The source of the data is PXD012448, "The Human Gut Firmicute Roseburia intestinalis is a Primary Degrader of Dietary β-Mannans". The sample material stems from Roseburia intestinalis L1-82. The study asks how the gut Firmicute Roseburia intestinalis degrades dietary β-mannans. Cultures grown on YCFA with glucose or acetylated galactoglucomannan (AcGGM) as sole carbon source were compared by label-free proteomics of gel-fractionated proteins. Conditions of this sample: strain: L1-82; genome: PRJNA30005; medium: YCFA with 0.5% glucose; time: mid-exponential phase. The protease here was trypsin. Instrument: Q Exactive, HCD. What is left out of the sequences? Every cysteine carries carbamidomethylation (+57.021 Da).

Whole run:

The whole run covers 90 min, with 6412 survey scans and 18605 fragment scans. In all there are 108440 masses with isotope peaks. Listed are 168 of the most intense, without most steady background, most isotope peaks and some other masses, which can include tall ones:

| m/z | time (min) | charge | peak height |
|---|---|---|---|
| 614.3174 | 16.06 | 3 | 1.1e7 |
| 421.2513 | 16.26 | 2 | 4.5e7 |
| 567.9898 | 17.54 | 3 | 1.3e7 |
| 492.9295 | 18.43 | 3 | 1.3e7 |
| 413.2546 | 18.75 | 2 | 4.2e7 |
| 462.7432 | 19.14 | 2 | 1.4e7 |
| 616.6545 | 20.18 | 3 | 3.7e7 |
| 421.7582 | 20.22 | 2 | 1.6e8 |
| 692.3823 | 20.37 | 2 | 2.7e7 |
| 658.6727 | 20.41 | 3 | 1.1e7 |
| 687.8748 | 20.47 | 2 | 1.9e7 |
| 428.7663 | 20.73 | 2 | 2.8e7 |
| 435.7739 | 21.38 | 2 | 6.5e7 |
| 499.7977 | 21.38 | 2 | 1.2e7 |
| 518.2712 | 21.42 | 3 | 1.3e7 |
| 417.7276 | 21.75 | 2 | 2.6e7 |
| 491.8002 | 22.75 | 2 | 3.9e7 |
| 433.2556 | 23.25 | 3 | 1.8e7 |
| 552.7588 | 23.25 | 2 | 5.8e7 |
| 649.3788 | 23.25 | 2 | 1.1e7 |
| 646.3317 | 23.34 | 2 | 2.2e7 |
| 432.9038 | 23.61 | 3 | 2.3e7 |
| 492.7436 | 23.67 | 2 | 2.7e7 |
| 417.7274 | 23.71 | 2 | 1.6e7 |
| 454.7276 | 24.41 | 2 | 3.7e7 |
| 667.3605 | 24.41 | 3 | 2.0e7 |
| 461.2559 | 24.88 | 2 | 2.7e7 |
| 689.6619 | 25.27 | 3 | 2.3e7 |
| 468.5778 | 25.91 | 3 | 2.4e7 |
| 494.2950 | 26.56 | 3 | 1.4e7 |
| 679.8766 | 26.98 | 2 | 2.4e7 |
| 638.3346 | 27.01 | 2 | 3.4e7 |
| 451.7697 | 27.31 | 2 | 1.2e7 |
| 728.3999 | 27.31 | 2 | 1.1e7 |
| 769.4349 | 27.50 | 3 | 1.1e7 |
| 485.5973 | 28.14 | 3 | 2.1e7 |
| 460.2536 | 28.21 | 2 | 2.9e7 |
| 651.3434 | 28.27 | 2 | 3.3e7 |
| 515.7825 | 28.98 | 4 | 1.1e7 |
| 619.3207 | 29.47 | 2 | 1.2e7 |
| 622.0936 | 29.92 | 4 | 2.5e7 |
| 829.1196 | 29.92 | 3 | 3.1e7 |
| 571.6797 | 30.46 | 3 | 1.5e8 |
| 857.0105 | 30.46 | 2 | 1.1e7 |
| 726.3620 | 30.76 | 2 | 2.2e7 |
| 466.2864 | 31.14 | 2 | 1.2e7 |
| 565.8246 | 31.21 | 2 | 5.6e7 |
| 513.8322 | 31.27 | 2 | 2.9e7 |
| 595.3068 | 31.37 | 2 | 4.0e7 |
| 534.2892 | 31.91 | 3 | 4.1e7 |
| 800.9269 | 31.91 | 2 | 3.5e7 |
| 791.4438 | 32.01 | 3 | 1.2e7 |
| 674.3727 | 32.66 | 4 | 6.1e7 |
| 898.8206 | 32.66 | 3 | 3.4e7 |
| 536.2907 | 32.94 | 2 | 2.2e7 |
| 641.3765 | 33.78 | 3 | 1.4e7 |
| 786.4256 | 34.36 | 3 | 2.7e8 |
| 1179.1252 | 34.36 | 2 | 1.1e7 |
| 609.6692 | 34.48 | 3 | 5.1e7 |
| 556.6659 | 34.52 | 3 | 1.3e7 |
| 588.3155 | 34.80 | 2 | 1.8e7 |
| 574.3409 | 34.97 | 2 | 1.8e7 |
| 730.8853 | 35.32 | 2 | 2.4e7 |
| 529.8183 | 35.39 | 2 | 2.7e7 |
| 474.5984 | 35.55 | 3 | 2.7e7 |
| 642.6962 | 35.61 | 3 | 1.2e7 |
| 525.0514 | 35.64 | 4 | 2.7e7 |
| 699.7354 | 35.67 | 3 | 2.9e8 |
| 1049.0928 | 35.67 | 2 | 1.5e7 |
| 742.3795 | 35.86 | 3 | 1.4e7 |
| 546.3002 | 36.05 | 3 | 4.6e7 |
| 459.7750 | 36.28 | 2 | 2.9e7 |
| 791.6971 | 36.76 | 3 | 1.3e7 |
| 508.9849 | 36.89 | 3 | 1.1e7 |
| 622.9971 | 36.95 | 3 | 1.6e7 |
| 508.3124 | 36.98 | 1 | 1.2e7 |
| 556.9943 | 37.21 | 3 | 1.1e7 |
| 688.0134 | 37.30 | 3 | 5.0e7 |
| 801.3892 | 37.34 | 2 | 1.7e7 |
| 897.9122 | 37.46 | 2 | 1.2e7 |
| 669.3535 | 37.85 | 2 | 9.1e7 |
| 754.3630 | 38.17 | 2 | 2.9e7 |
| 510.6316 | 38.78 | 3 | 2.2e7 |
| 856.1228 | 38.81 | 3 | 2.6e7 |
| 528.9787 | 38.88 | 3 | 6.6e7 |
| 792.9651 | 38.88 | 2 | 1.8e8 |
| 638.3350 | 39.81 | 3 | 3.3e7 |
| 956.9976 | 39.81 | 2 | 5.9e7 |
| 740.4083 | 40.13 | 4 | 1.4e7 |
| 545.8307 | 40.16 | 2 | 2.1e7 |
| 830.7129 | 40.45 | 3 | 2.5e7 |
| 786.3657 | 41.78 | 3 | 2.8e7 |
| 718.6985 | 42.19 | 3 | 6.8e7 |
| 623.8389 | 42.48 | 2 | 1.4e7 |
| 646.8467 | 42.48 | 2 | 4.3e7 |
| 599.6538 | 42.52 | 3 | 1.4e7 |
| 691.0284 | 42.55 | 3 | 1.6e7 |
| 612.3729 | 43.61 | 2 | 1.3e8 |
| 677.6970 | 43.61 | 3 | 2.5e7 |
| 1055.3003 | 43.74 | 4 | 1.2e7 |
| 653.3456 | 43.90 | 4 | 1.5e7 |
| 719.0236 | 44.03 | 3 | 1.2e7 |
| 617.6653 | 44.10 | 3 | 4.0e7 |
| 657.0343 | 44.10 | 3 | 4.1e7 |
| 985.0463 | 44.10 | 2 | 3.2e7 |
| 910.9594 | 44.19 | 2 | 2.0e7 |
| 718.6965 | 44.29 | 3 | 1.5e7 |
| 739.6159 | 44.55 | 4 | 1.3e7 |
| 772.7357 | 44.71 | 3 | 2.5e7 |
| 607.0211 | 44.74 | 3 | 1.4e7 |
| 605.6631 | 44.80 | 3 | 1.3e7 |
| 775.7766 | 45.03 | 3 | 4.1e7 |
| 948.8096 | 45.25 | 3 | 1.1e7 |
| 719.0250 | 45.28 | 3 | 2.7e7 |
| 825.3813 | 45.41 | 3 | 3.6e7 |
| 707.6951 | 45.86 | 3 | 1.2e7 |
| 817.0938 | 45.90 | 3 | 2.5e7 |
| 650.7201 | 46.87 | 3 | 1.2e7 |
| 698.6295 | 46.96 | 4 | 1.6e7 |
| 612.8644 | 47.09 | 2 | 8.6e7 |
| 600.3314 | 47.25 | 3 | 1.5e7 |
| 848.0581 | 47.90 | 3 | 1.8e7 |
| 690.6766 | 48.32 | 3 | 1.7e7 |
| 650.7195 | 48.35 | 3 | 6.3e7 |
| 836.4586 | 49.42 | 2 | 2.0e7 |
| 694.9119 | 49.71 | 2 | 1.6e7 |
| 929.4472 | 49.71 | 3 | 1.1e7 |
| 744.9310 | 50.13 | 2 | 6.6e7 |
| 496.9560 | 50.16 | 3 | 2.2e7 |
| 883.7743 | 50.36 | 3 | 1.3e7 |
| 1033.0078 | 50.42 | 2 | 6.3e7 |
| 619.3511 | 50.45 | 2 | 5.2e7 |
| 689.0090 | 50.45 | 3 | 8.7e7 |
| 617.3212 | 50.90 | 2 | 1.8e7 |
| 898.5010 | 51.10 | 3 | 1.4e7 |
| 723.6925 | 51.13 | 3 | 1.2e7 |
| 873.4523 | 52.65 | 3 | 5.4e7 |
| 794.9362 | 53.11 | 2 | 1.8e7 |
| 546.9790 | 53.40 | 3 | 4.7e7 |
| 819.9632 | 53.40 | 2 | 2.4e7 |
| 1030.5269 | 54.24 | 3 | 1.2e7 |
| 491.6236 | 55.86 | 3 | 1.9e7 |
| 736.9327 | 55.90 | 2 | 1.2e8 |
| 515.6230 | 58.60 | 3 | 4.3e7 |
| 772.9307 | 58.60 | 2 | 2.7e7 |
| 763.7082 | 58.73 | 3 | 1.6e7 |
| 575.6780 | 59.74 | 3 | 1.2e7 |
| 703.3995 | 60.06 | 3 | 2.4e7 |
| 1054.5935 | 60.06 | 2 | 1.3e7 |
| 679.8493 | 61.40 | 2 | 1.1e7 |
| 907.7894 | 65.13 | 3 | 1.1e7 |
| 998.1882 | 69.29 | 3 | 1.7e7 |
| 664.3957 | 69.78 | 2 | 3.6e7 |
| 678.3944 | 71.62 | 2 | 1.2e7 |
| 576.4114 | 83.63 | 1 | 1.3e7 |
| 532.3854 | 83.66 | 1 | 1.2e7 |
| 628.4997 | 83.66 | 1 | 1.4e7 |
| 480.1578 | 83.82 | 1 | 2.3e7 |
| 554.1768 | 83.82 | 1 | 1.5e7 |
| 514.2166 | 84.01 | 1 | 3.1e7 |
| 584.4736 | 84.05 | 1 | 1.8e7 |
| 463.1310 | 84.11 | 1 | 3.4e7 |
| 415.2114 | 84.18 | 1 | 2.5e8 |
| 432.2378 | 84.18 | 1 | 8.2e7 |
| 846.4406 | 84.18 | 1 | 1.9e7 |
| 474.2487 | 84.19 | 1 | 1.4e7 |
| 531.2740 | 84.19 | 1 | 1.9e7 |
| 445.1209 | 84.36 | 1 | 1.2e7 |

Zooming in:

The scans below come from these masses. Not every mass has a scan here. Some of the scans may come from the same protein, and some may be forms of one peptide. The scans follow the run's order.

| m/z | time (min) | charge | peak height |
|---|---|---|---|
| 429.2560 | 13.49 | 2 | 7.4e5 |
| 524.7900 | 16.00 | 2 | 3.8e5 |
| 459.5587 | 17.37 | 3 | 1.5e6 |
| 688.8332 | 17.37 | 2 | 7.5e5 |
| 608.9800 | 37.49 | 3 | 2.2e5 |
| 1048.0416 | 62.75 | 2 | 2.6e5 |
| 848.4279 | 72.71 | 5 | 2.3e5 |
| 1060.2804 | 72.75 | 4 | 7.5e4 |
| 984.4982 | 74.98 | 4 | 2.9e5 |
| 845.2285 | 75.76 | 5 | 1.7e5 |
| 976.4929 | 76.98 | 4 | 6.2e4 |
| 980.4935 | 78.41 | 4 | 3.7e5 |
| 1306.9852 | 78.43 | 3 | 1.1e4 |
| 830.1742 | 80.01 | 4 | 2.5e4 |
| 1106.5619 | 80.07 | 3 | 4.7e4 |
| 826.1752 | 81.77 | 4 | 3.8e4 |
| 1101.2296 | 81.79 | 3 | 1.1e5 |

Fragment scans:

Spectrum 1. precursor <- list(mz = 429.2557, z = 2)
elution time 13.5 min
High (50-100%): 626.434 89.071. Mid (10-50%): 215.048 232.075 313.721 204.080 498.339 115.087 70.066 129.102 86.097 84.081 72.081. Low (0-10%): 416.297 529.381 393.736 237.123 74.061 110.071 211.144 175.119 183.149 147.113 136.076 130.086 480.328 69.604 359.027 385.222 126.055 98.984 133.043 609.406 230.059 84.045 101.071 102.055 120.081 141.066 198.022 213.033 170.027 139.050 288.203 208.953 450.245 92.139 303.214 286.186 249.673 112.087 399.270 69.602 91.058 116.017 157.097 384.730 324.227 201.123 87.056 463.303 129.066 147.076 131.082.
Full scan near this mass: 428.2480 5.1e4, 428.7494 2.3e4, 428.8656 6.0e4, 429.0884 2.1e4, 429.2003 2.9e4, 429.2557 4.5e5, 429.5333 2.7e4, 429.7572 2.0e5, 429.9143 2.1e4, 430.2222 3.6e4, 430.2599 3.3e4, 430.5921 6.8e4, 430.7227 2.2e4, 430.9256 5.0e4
Top hit: ACPLIRK
ID confidence: 0.99
Source protein: 3-hydroxybutyryl-CoA dehydrogenase (hbd, A0AAQ2UA55)
Identified fragments: 147.113 = y1 | 303.214 = y2 | 416.297 = y3 | 529.381 = y4 | 626.434 = y5 | 313.721 = y5^2 | 393.736 = y6^2 | 232.075 = b2 | 129.102 = y1-18 | 130.086 = y1-17 | 286.186 = y2-17 | 399.270 = y3-17 | 609.406 = y5-17 | 385.222 = y6-17^2 | 204.080 = a2 | 183.149 = int. PL-28 | 211.144 = int. PL | 324.227 = int. PLI | 480.328 = int. PLIR | 70.066 = P immonium | 84.081 = K-17 immonium | 86.097 = L/I immonium | 112.087 = R-17 immonium | 133.043 = C(cam) immonium

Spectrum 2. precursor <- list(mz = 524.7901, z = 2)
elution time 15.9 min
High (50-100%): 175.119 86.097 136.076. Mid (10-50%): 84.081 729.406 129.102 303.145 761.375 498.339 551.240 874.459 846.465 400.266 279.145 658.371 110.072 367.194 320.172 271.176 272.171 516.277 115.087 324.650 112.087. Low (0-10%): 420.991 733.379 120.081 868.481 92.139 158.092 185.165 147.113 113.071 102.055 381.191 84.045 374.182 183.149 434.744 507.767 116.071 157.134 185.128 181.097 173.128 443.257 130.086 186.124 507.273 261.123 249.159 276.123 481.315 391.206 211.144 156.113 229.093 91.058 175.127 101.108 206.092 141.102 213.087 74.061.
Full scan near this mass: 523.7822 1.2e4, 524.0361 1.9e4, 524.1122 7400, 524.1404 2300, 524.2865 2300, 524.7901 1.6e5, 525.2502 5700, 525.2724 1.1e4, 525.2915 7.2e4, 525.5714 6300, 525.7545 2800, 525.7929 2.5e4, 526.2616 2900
Top hit: YRACPLIR
ID confidence: 0.99
Source protein: 3-hydroxybutyryl-CoA dehydrogenase (hbd, A0AAQ2UA55)
Identified fragments: 175.119 = y1 | 498.339 = y4 | 658.371 = y5 | 729.406 = y6 | 443.257 = y7^2 | 320.172 = b2 | 391.206 = b3 | 551.240 = b4 | 276.123 = b4^2 | 324.650 = b5^2 | 761.375 = b6 | 381.191 = b6^2 | 874.459 = b7 | 158.092 = y1-17 | 271.176 = y2-17 | 481.315 = y4-17 | 868.481 = y7-17 | 434.744 = y7-17^2 | 303.145 = b2-17 | 374.182 = b3-17 | 733.379 = a6 | 846.465 = a7 | 516.277 = prec-17^2 | 183.149 = int. PL-28 | 211.144 = int. PL | 86.097 = L/I immonium | 112.087 = R-17 immonium | 136.076 = Y immonium

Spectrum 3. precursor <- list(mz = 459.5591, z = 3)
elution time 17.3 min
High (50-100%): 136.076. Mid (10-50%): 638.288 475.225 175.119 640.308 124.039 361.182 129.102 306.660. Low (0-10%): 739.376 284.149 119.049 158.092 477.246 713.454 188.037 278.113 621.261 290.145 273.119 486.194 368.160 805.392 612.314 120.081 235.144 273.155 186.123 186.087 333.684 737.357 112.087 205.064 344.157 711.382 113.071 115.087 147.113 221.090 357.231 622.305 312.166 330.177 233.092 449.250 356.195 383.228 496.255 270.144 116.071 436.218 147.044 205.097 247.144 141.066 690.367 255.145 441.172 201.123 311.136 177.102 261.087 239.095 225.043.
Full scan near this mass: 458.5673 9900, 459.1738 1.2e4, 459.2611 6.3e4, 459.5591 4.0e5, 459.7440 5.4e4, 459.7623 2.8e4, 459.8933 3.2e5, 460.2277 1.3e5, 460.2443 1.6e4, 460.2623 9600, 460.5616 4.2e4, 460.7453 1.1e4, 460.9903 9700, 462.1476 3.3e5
Top hit: SGKGFYVYNADR
ID confidence: 0.99
Source protein: 3-hydroxybutyryl-CoA dehydrogenase (hbd, A0AAQ2UA55)
Identified fragments: 175.119 = y1 | 290.145 = y2 | 361.182 = y3 | 475.225 = y4 | 638.288 = y5 | 737.357 = y6 | 273.155 = b3 | 330.177 = b4 | 477.246 = b5 | 640.308 = b6 | 739.376 = b7 | 158.092 = y1-17 | 273.119 = y2-17 | 344.157 = y3-17 | 621.261 = y5-17 | 311.136 = y5-17^2 | 255.145 = b3-18 | 312.166 = b4-18 | 449.250 = a5 | 612.314 = a6 | 711.382 = a7 | 177.102 = int. GF-28 | 186.087 = int. NA | 186.123 = int. GK | 205.097 = int. GF | 278.113 = int. YN | 368.160 = int. GFY | 496.255 = int. KGFY | 112.087 = R-17 immonium | 120.081 = F immonium | 136.076 = Y immonium

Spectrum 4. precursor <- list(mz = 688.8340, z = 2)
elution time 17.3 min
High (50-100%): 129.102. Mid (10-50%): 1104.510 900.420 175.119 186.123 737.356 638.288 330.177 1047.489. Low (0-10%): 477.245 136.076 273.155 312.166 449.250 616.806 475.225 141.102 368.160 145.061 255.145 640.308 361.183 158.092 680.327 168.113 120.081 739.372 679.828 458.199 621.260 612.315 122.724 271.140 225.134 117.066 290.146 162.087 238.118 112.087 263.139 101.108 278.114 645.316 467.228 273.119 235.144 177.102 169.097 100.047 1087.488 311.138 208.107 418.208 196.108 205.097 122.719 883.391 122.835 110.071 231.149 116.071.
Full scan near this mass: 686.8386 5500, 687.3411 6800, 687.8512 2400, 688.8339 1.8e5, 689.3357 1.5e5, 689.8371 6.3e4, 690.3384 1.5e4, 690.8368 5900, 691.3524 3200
Same neutral mass as scan 3, at another charge and at about the same time. Shared peaks include scan 3's b6, b7, y1, y2, y3, y4, y5 and y6.
Top hit: SGKGFYVYNADR
ID confidence: 0.99
Source protein: 3-hydroxybutyryl-CoA dehydrogenase (hbd, A0AAQ2UA55)
Identified fragments: 175.119 = y1 | 290.146 = y2 | 361.183 = y3 | 475.225 = y4 | 638.288 = y5 | 737.356 = y6 | 900.420 = y7 | 1047.489 = y8 | 1104.510 = y9 | 616.806 = y10^2 | 645.316 = y11^2 | 145.061 = b2 | 273.155 = b3 | 330.177 = b4 | 477.245 = b5 | 640.308 = b6 | 739.372 = b7 | 158.092 = y1-17 | 273.119 = y2-17 | 458.199 = y4-17 | 621.260 = y5-17 | 883.391 = y7-17 | 1087.488 = y9-17 | 255.145 = b3-18 | 312.166 = b4-18 | 117.066 = a2 | 449.250 = a5 | 612.315 = a6 | 679.828 = prec-18^2 | 177.102 = int. GF-28 | 186.123 = int. GK | 205.097 = int. GF | 235.144 = int. YV-28 | 263.139 = int. YV | 278.114 = int. YN | 311.138 = int. FY | 368.160 = int. GFY | 467.228 = int. GFYV | 101.108 = K immonium | 112.087 = R-17 immonium | 120.081 = F immonium | 136.076 = Y immonium | 680.327 = prec-18^2 M+1

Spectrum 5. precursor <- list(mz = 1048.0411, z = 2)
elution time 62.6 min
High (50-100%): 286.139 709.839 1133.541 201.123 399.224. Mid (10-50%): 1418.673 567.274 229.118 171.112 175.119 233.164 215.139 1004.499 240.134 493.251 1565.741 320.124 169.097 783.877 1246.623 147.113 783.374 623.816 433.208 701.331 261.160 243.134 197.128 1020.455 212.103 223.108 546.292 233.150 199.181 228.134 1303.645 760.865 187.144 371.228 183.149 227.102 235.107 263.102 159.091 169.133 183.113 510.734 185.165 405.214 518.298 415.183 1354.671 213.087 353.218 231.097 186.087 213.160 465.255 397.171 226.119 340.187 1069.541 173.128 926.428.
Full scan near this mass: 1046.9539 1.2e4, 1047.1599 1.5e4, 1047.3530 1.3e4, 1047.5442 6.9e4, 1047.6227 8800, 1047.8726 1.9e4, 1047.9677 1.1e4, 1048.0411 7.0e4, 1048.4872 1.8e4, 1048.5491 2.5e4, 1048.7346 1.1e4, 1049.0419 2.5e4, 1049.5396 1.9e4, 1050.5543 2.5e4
Top hit: LGANHPM(+15.99)GPLELGDFIGLDI
ID confidence: 0.75
Source protein: 3-hydroxybutyryl-CoA dehydrogenase (hbd, A0AAQ2UA55), if the peptide is right
Identified fragments: 171.112 = b2 | 493.251 = b5 | 1004.499 = b10 | 1133.541 = b11 | 567.274 = b11^2 | 1246.623 = b12 | 623.816 = b12^2 | 1303.645 = b13 | 1418.673 = b14 | 709.839 = b14^2 | 1565.741 = b15 | 783.374 = b15^2 | 229.118 = y2-18 | 399.224 = y4-18 | 1069.541 = b11-64 | 1354.671 = b14-64 | 701.331 = b14-17^2 | 465.255 = a5 | 286.139 = int. LGD | 320.124 = int. GDF | 340.187 = int. PLE | 415.183 = int. ELGD | 433.208 = int. LGDF | 783.877 = b15^2 M+1

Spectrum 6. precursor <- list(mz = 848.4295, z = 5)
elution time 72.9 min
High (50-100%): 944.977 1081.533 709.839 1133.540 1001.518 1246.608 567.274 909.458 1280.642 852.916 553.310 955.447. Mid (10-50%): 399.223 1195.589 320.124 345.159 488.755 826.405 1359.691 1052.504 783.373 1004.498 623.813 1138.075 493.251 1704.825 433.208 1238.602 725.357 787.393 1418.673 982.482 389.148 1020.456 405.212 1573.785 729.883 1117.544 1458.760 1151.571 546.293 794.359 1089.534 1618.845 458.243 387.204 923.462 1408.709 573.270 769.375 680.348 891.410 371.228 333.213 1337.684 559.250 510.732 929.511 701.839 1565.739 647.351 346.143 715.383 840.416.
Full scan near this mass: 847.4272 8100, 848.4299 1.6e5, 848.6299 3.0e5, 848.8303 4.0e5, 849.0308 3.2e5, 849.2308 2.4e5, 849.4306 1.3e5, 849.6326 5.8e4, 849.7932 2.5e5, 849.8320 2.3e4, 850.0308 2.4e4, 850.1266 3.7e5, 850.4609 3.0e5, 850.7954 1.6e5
Top hit: LGANHPM(+15.99)GPLELGDFIGLDICLAIMDVLYKETGDSKYR
ID confidence: 0.99
Source protein: 3-hydroxybutyryl-CoA dehydrogenase (hbd, A0AAQ2UA55)
Identified fragments: 553.310 = y4 | 725.357 = y6 | 826.405 = y7 | 955.447 = y8 | 1359.691 = y11 | 680.348 = y11^2 | 1458.760 = y12 | 729.883 = y12^2 | 1573.785 = y13 | 787.393 = y13^2 | 1704.825 = y14 | 852.916 = y14^2 | 909.458 = y15^2 | 944.977 = y16^2 | 1001.518 = y17^2 | 1081.533 = y18^2 | 1138.075 = y19^2 | 1195.589 = y20^2 | 1280.642 = y22^2 | 493.251 = b5 | 794.359 = b8 | 891.410 = b9 | 1004.498 = b10 | 1133.540 = b11 | 567.274 = b11^2 | 623.813 = b12^2 | 1418.673 = b14 | 709.839 = b14^2 | 1565.739 = b15 | 783.373 = b15^2 | 982.482 = b19^2 | 320.124 = int. GDF | 345.159 = int. CLA | 346.143 = int. MDV | 387.204 = int. ICL | 389.148 = int. DIC | 399.223 = int. IGLD | 433.208 = int. LGDF | 458.243 = int. ICLA

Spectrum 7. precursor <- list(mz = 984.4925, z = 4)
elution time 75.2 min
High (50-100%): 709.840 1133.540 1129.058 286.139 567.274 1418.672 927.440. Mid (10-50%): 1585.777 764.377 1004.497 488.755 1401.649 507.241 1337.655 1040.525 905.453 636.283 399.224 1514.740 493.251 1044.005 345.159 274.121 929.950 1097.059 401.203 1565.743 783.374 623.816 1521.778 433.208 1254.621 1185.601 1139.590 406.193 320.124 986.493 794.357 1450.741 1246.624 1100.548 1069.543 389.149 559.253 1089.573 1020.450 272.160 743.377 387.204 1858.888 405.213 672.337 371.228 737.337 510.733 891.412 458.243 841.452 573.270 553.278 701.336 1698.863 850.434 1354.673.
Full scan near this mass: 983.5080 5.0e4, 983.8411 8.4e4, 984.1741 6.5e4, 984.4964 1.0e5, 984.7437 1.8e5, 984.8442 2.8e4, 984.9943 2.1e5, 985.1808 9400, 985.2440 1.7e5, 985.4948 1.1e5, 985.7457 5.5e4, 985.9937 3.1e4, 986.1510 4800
Relative to scan 6, the neutral mass is about 303.17 Da lighter. Shared peaks include scan 6's b10, b11, b11^2, b12^2, b14, b14^2, b15 and b15^2. Moved by the same mass, divided by the ion's charge: that scan's y14 to 1401.649 (y12 here), y14^2 to 701.336 (y12^2 here), y18^2 to 929.950 (y16^2 here), y19^2 to 986.493 (y17^2 here), y20^2 to 1044.005 (y18^2 here).
Top hit: LGANHPM(+15.99)GPLELGDFIGLDICLAIM(+15.99)DVLYKETGDSK
ID confidence: 0.99
Source protein: 3-hydroxybutyryl-CoA dehydrogenase (hbd, A0AAQ2UA55)
Identified fragments: 406.193 = y4 | 507.241 = y5 | 636.283 = y6 | 764.377 = y7 | 927.440 = y8 | 1040.525 = y9 | 1139.590 = y10 | 1254.621 = y11 | 1401.649 = y12 | 701.336 = y12^2 | 1514.740 = y13 | 1585.777 = y14 | 1698.863 = y15 | 1858.888 = y16 | 929.950 = y16^2 | 986.493 = y17^2 | 1044.005 = y18^2 | 1100.548 = y19^2 | 1129.058 = y20^2 | 1185.601 = y21^2 | 493.251 = b5 | 737.337 = b7 | 794.357 = b8 | 891.412 = b9 | 1004.497 = b10 | 1133.540 = b11 | 567.274 = b11^2 | 1246.624 = b12 | 623.816 = b12^2 | 1418.672 = b14 | 709.840 = b14^2 | 1565.743 = b15 | 783.374 = b15^2 | 1337.655 = y12-64 | 1450.741 = y13-64 | 1521.778 = y14-64 | 1097.059 = y20-64^2 | 1069.543 = b11-64 | 1354.673 = b14-64 | 274.121 = int. IC | 286.139 = int. LGD | 320.124 = int. GDF | 345.159 = int. CLA | 387.204 = int. ICL | 389.149 = int. DIC | 399.224 = int. IGLD | 433.208 = int. LGDF | 458.243 = int. ICLA

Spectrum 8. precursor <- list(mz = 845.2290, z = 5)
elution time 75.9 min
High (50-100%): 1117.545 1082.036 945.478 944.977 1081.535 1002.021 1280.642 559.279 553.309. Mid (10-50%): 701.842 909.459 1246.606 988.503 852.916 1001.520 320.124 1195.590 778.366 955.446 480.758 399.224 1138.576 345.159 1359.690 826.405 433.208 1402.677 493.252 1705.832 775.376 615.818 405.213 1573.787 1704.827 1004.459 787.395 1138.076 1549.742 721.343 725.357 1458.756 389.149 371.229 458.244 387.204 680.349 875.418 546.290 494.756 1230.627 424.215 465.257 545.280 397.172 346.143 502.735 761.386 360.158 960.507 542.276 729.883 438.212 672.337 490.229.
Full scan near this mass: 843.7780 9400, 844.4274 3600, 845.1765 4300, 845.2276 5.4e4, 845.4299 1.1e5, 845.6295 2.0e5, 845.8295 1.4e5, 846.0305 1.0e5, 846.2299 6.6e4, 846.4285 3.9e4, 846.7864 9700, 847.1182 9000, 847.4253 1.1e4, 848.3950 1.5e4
Relative to scan 6, this peptide measures about 16.00 Da lighter. Recurring here: that scan's y14^2, y15^2, y16^2, y17^2, y18^2, y19^2, y20^2 and y22^2. Moved by the same mass, divided by the ion's charge: scan 6's b8 to 778.366, b9 to 875.418, b10 to 988.503, b11 to 1117.545, b11^2 to 559.279.
Top hit: LGANHPMGPLELGDFIGLDICLAIMDVLYKETGDSKYR
ID confidence: 0.99
Source protein: 3-hydroxybutyryl-CoA dehydrogenase (hbd, A0AAQ2UA55)
Identified fragments: 553.309 = y4 | 725.357 = y6 | 826.405 = y7 | 955.446 = y8 | 542.276 = y9^2 | 1246.606 = y10 | 1359.690 = y11 | 680.349 = y11^2 | 1458.756 = y12 | 729.883 = y12^2 | 1573.787 = y13 | 787.395 = y13^2 | 1704.827 = y14 | 852.916 = y14^2 | 909.459 = y15^2 | 944.977 = y16^2 | 1001.520 = y17^2 | 1081.535 = y18^2 | 1138.076 = y19^2 | 1195.590 = y20^2 | 1280.642 = y22^2 | 493.252 = b5 | 721.343 = b7 | 778.366 = b8 | 875.418 = b9 | 438.212 = b9^2 | 988.503 = b10 | 494.756 = b10^2 | 1117.545 = b11 | 559.279 = b11^2 | 1230.627 = b12 | 615.818 = b12^2 | 1402.677 = b14 | 701.842 = b14^2 | 1549.742 = b15 | 775.376 = b15^2 | 465.257 = a5 | 960.507 = a10 | 320.124 = int. GDF | 345.159 = int. CLA | 346.143 = int. MDV | 360.158 = int. IMD | 387.204 = int. ICL | 389.149 = int. DIC | 399.224 = int. IGLD | 433.208 = int. LGDF | 458.244 = int. ICLA | 945.478 = y16^2 M+1 | 1002.021 = y17^2 M+1 | 1082.036 = y18^2 M+1 | 1138.576 = y19^2 M+1 | 1705.832 = y14 M+1

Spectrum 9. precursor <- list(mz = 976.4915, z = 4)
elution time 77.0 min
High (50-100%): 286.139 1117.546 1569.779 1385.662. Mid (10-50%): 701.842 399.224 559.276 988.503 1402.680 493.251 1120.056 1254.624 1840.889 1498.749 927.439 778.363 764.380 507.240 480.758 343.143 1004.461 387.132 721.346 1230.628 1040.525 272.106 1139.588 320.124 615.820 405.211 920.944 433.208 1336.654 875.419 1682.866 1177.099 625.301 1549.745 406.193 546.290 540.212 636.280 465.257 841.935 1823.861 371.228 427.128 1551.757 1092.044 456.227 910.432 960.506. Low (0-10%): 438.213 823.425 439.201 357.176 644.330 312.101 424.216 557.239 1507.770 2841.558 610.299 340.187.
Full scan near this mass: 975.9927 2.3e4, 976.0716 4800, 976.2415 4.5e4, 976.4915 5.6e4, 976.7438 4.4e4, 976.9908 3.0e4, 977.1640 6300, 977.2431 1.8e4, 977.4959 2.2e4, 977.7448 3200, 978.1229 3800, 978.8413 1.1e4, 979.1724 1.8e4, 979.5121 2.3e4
Compared with scan 7, this peptide measures about 32.00 Da lighter. Recurring here: scan 7's y4, y5, y6, y7, y8, y9, y10 and y11.
Top hit: LGANHPMGPLELGDFIGLDICLAIMDVLYKETGDSK
ID confidence: 0.99
Source protein: 3-hydroxybutyryl-CoA dehydrogenase (hbd, A0AAQ2UA55)
Identified fragments: 406.193 = y4 | 507.240 = y5 | 636.280 = y6 | 764.380 = y7 | 927.439 = y8 | 1040.525 = y9 | 1139.588 = y10 | 1254.624 = y11 | 1385.662 = y12 | 1498.749 = y13 | 1569.779 = y14 | 1682.866 = y15 | 841.935 = y15^2 | 493.251 = b5 | 721.346 = b7 | 778.363 = b8 | 875.419 = b9 | 438.213 = b9^2 | 988.503 = b10 | 1117.546 = b11 | 559.276 = b11^2 | 1230.628 = b12 | 615.820 = b12^2 | 644.330 = b13^2 | 1402.680 = b14 | 701.842 = b14^2 | 1549.745 = b15 | 465.257 = a5 | 960.506 = a10 | 286.139 = int. LGD | 320.124 = int. GDF | 340.187 = int. PLE | 399.224 = int. IGLD | 433.208 = int. LGDF | 625.301 = int. PMGPLE

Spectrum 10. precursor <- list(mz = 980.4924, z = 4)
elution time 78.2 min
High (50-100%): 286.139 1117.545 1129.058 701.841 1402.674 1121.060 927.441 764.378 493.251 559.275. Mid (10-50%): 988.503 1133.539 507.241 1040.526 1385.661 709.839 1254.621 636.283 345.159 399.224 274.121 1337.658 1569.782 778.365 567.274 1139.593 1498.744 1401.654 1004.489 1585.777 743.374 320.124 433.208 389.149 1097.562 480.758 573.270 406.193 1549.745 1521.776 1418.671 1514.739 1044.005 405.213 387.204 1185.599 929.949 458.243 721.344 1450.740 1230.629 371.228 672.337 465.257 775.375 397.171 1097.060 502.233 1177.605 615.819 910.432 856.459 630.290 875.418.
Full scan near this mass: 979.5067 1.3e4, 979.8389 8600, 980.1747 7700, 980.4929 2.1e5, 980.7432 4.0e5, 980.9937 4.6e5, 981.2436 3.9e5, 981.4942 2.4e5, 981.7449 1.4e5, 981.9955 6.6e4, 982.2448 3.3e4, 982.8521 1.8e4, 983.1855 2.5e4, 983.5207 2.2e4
Relative to scan 7, this peptide measures about 16.00 Da lighter. Recurring here: scan 7's y11, y12, y13, y14, y16^2, y18^2, y20^2 and y21^2. Moved by the same mass: scan 7's b7 to 721.344, b8 to 778.365, b9 to 875.418, b10 to 988.503, b11 to 1117.545.
Top hit: LGANHPMGPLELGDFIGLDICLAIM(+15.99)DVLYKETGDSK
ID confidence: 0.99
Source protein: 3-hydroxybutyryl-CoA dehydrogenase (hbd, A0AAQ2UA55)
Identified fragments: 406.193 = y4 | 507.241 = y5 | 636.283 = y6 | 764.378 = y7 | 927.441 = y8 | 1040.526 = y9 | 1139.593 = y10 | 1254.621 = y11 | 1401.654 = y12 | 1514.739 = y13 | 1585.777 = y14 | 929.949 = y16^2 | 1044.005 = y18^2 | 1129.058 = y20^2 | 1185.599 = y21^2 | 493.251 = b5 | 721.344 = b7 | 778.365 = b8 | 875.418 = b9 | 988.503 = b10 | 1117.545 = b11 | 559.275 = b11^2 | 1230.629 = b12 | 615.819 = b12^2 | 1402.674 = b14 | 701.841 = b14^2 | 1549.745 = b15 | 775.375 = b15^2 | 1337.658 = y12-64 | 1450.740 = y13-64 | 1521.776 = y14-64 | 1097.060 = y20-64^2 | 1385.661 = b14-17 | 1569.782 = b29-17^2 | 465.257 = a5 | 274.121 = int. IC | 286.139 = int. LGD | 320.124 = int. GDF | 345.159 = int. CLA | 387.204 = int. ICL | 389.149 = int. DIC | 399.224 = int. IGLD | 433.208 = int. LGDF | 458.243 = int. ICLA | 502.233 = int. LDIC | 1097.562 = y20-64^2 M+1

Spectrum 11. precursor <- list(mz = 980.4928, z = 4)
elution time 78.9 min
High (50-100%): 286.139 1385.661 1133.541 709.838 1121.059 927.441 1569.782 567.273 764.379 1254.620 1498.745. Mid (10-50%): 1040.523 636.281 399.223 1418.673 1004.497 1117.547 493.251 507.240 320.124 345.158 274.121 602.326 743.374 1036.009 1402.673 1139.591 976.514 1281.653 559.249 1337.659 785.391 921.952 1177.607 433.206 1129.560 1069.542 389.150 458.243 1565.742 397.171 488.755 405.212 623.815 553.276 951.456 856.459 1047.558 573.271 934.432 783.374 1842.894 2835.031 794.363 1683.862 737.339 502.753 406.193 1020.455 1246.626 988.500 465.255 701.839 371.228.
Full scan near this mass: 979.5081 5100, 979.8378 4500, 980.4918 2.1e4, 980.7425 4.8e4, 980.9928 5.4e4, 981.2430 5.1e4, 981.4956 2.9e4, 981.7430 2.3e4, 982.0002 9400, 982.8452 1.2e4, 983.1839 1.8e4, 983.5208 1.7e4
Same precursor as scan 10. A modification may sit on another residue here, which would move the fragments between the two sites. The peaks in common include that scan's y4, y5, y6, y7, y8, y9, y10 and y11.
Top hit: LGANHPM(+15.99)GPLELGDFIGLDICLAIMDVLYKETGDSK
ID confidence: 0.99
Source protein: 3-hydroxybutyryl-CoA dehydrogenase (hbd, A0AAQ2UA55)
Identified fragments: 406.193 = y4 | 507.240 = y5 | 636.281 = y6 | 764.379 = y7 | 927.441 = y8 | 1040.523 = y9 | 1139.591 = y10 | 1254.620 = y11 | 1385.661 = y12 | 1498.745 = y13 | 1569.782 = y14 | 785.391 = y14^2 | 1842.894 = y16 | 921.952 = y16^2 | 1036.009 = y18^2 | 1121.059 = y20^2 | 1177.607 = y21^2 | 493.251 = b5 | 737.339 = b7 | 794.363 = b8 | 1004.497 = b10 | 502.753 = b10^2 | 1133.541 = b11 | 567.273 = b11^2 | 1246.626 = b12 | 623.815 = b12^2 | 1418.673 = b14 | 709.838 = b14^2 | 1565.742 = b15 | 783.374 = b15^2 | 1069.542 = b11-64 | 465.255 = a5 | 274.121 = int. IC | 286.139 = int. LGD | 320.124 = int. GDF | 345.158 = int. CLA | 389.150 = int. DIC | 399.223 = int. IGLD | 433.206 = int. LGDF | 458.243 = int. ICLA

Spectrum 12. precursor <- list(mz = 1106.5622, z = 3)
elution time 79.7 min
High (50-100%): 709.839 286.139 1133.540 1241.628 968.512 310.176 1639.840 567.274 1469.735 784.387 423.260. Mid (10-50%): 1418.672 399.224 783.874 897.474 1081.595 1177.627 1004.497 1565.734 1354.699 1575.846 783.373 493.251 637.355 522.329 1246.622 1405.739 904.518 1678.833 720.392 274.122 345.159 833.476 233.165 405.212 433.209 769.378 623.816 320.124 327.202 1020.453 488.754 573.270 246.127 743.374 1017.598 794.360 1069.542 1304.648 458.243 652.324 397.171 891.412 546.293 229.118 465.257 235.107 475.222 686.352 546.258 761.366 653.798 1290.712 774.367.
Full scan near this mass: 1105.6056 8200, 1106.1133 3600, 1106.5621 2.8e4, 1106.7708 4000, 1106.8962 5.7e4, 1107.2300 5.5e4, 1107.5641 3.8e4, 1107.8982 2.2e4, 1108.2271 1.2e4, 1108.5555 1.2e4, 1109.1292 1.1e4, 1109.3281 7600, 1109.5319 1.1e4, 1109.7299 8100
Relative to scan 11, the neutral mass is about 601.28 Da lighter. Shared peaks include scan 11's b11, b11^2, b12, b12^2, b14, b14^2, b15 and b15^2. Shifted by that mass: scan 11's y12 to 784.387 (y6 here), y13 to 897.474 (y7 here), y14 to 968.512 (y8 here), y16 to 1241.628 (y10 here).
Top hit: LGANHPM(+15.99)GPLELGDFIGLDICLAIM(+15.99)DVLYK
ID confidence: 0.99
Source protein: 3-hydroxybutyryl-CoA dehydrogenase (hbd, A0AAQ2UA55)
Identified fragments: 310.176 = y2 | 423.260 = y3 | 522.329 = y4 | 637.355 = y5 | 784.387 = y6 | 897.474 = y7 | 968.512 = y8 | 1081.595 = y9 | 1241.628 = y10 | 1354.699 = y11 | 1469.735 = y12 | 1639.840 = y14 | 493.251 = b5 | 794.360 = b8 | 891.412 = b9 | 1004.497 = b10 | 1133.540 = b11 | 567.274 = b11^2 | 1246.622 = b12 | 623.816 = b12^2 | 652.324 = b13^2 | 1418.672 = b14 | 709.839 = b14^2 | 1565.734 = b15 | 783.373 = b15^2 | 1678.833 = b16 | 720.392 = y6-64 | 833.476 = y7-64 | 904.518 = y8-64 | 1017.598 = y9-64 | 1177.627 = y10-64 | 1290.712 = y11-64 | 1405.739 = y12-64 | 1575.846 = y14-64 | 1069.542 = b11-64 | 774.367 = b15-18^2 | 465.257 = a5 | 229.118 = int. LD | 246.127 = int. IC-28 | 274.122 = int. IC | 286.139 = int. LGD | 320.124 = int. GDF | 345.159 = int. CLA | 399.224 = int. IGLD | 433.209 = int. LGDF | 458.243 = int. ICLA | 475.222 = int. IM(+15.99)DV | 783.874 = b15^2 M+1

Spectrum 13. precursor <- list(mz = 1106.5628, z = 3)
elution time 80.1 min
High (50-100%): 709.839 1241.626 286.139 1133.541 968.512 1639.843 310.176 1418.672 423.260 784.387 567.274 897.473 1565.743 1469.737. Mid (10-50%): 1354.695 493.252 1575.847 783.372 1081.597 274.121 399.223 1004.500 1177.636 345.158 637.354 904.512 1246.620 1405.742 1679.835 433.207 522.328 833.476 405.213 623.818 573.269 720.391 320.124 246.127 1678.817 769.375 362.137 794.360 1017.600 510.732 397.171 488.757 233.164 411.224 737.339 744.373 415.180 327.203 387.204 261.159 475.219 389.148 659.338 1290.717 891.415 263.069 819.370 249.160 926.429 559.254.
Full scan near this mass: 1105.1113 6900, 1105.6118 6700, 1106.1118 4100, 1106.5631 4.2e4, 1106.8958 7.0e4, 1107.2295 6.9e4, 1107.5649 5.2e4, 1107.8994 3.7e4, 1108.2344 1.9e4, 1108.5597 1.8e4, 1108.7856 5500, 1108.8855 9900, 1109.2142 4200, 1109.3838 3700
The same precursor as scan 12 and at about the same time. The peaks in common include scan 12's y5, y6, y7, y8, y9, y10, y12 and y14.
Top hit: LGANHPM(+15.99)GPLELGDFIGLDICLAIM(+15.99)DVLYK
ID confidence: 0.99
Source protein: 3-hydroxybutyryl-CoA dehydrogenase (hbd, A0AAQ2UA55)
Identified fragments: 310.176 = y2 | 423.260 = y3 | 522.328 = y4 | 637.354 = y5 | 784.387 = y6 | 897.473 = y7 | 968.512 = y8 | 1081.597 = y9 | 1241.626 = y10 | 1469.737 = y12 | 1639.843 = y14 | 493.252 = b5 | 737.339 = b7 | 794.360 = b8 | 891.415 = b9 | 1004.500 = b10 | 1133.541 = b11 | 567.274 = b11^2 | 1246.620 = b12 | 623.818 = b12^2 | 1418.672 = b14 | 709.839 = b14^2 | 1565.743 = b15 | 783.372 = b15^2 | 1678.817 = b16 | 720.391 = y6-64 | 833.476 = y7-64 | 904.512 = y8-64 | 1017.600 = y9-64 | 1290.717 = y11-64 | 1405.742 = y12-64 | 1575.847 = y14-64 | 233.164 = int. FI-28 | 246.127 = int. IC-28 | 261.159 = int. FI | 263.069 = int. M(+15.99)D | 274.121 = int. IC | 286.139 = int. LGD | 320.124 = int. GDF | 345.158 = int. CLA | 362.137 = int. M(+15.99)DV | 387.204 = int. ICL | 389.148 = int. DIC | 399.223 = int. IGLD | 415.180 = int. ELGD | 433.207 = int. LGDF | 475.219 = int. IM(+15.99)DV

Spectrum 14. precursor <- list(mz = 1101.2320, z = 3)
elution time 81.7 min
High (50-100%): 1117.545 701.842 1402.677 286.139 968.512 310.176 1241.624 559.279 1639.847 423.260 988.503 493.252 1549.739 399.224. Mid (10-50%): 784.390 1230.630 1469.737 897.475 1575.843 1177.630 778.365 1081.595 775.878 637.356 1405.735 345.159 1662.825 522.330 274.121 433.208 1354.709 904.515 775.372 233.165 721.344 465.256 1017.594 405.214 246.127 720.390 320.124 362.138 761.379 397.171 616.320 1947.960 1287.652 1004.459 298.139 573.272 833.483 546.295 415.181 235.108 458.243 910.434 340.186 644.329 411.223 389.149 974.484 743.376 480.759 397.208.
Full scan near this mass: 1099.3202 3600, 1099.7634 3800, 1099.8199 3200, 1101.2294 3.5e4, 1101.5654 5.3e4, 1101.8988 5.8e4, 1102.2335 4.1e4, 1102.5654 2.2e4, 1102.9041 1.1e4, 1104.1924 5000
Relative to scan 12, the neutral mass is about 15.99 Da lighter. Shared peaks include scan 12's y6, y7, y8, y9, y10, y11, y12 and y14. Shifted by that mass, divided by the ion's charge: that scan's b8 to 778.365, b10 to 988.503, b11 to 1117.545, b11^2 to 559.279, b12 to 1230.630.
Top hit: LGANHPMGPLELGDFIGLDICLAIM(+15.99)DVLYK
ID confidence: 0.99
Source protein: 3-hydroxybutyryl-CoA dehydrogenase (hbd, A0AAQ2UA55)
Identified fragments: 310.176 = y2 | 423.260 = y3 | 522.330 = y4 | 637.356 = y5 | 784.390 = y6 | 897.475 = y7 | 968.512 = y8 | 1081.595 = y9 | 1241.624 = y10 | 1354.709 = y11 | 1469.737 = y12 | 1639.847 = y14 | 493.252 = b5 | 721.344 = b7 | 778.365 = b8 | 988.503 = b10 | 1117.545 = b11 | 559.279 = b11^2 | 1230.630 = b12 | 1287.652 = b13 | 644.329 = b13^2 | 1402.677 = b14 | 701.842 = b14^2 | 1549.739 = b15 | 775.372 = b15^2 | 1662.825 = b16 | 1947.960 = b19 | 974.484 = b19^2 | 720.390 = y6-64 | 904.515 = y8-64 | 1017.594 = y9-64 | 1177.630 = y10-64 | 1405.735 = y12-64 | 1575.843 = y14-64 | 573.272 = b6-17 | 465.256 = a5 | 246.127 = int. IC-28 | 274.121 = int. IC | 286.139 = int. LGD | 320.124 = int. GDF | 340.186 = int. PLE | 345.159 = int. CLA | 362.138 = int. M(+15.99)DV | 389.149 = int. DIC | 397.208 = int. GPLE | 399.224 = int. IGLD | 415.181 = int. ELGD | 433.208 = int. LGDF | 458.243 = int. ICLA | 775.878 = b15^2 M+1

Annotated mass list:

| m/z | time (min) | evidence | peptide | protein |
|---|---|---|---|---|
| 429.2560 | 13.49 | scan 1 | ACPLIRK | hbd |
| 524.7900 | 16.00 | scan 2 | YRACPLIR | hbd |
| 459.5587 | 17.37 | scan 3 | SGKGFYVYNADR | hbd |
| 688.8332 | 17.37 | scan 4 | SGKGFYVYNADR | hbd |
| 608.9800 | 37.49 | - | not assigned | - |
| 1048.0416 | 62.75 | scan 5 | LGANHPM(+15.99)GPLELGDFIGLDI (uncertain) | hbd, if the peptide is right |
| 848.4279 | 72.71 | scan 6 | LGANHPM(+15.99)GPLELGDFIGLDICLAIMDVLYKETGDSKYR | hbd |
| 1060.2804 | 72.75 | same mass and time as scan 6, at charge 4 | LGANHPM(+15.99)GPLELGDFIGLDICLAIMDVLYKETGDSKYR | hbd |
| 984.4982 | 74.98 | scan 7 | LGANHPM(+15.99)GPLELGDFIGLDICLAIM(+15.99)DVLYKETGDSK | hbd |
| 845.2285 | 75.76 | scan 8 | LGANHPMGPLELGDFIGLDICLAIMDVLYKETGDSKYR | hbd |
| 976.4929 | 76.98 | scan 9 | LGANHPMGPLELGDFIGLDICLAIMDVLYKETGDSK | hbd |
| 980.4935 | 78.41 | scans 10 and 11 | LGANHPMGPLELGDFIGLDICLAIM(+15.99)DVLYKETGDSK | hbd |
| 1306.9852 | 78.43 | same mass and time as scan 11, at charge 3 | LGANHPM(+15.99)GPLELGDFIGLDICLAIMDVLYKETGDSK | hbd |
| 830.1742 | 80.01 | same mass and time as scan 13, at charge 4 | LGANHPM(+15.99)GPLELGDFIGLDICLAIM(+15.99)DVLYK | hbd |
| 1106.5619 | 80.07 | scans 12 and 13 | LGANHPM(+15.99)GPLELGDFIGLDICLAIM(+15.99)DVLYK | hbd |
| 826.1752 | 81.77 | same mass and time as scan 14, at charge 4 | LGANHPMGPLELGDFIGLDICLAIM(+15.99)DVLYK | hbd |
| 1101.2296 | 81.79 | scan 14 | LGANHPMGPLELGDFIGLDICLAIM(+15.99)DVLYK | hbd |

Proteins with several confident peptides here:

- Scans 1, 2, 3, 4, 6, 7, 8, 9, 10, 11, 12, 13 and 14: 6 peptides of 3-hydroxybutyryl-CoA dehydrogenase (hbd, A0AAQ2UA55). These scans cover residues 216-260 and 271-282 of its 290 residues. Scan 5 may belong here too.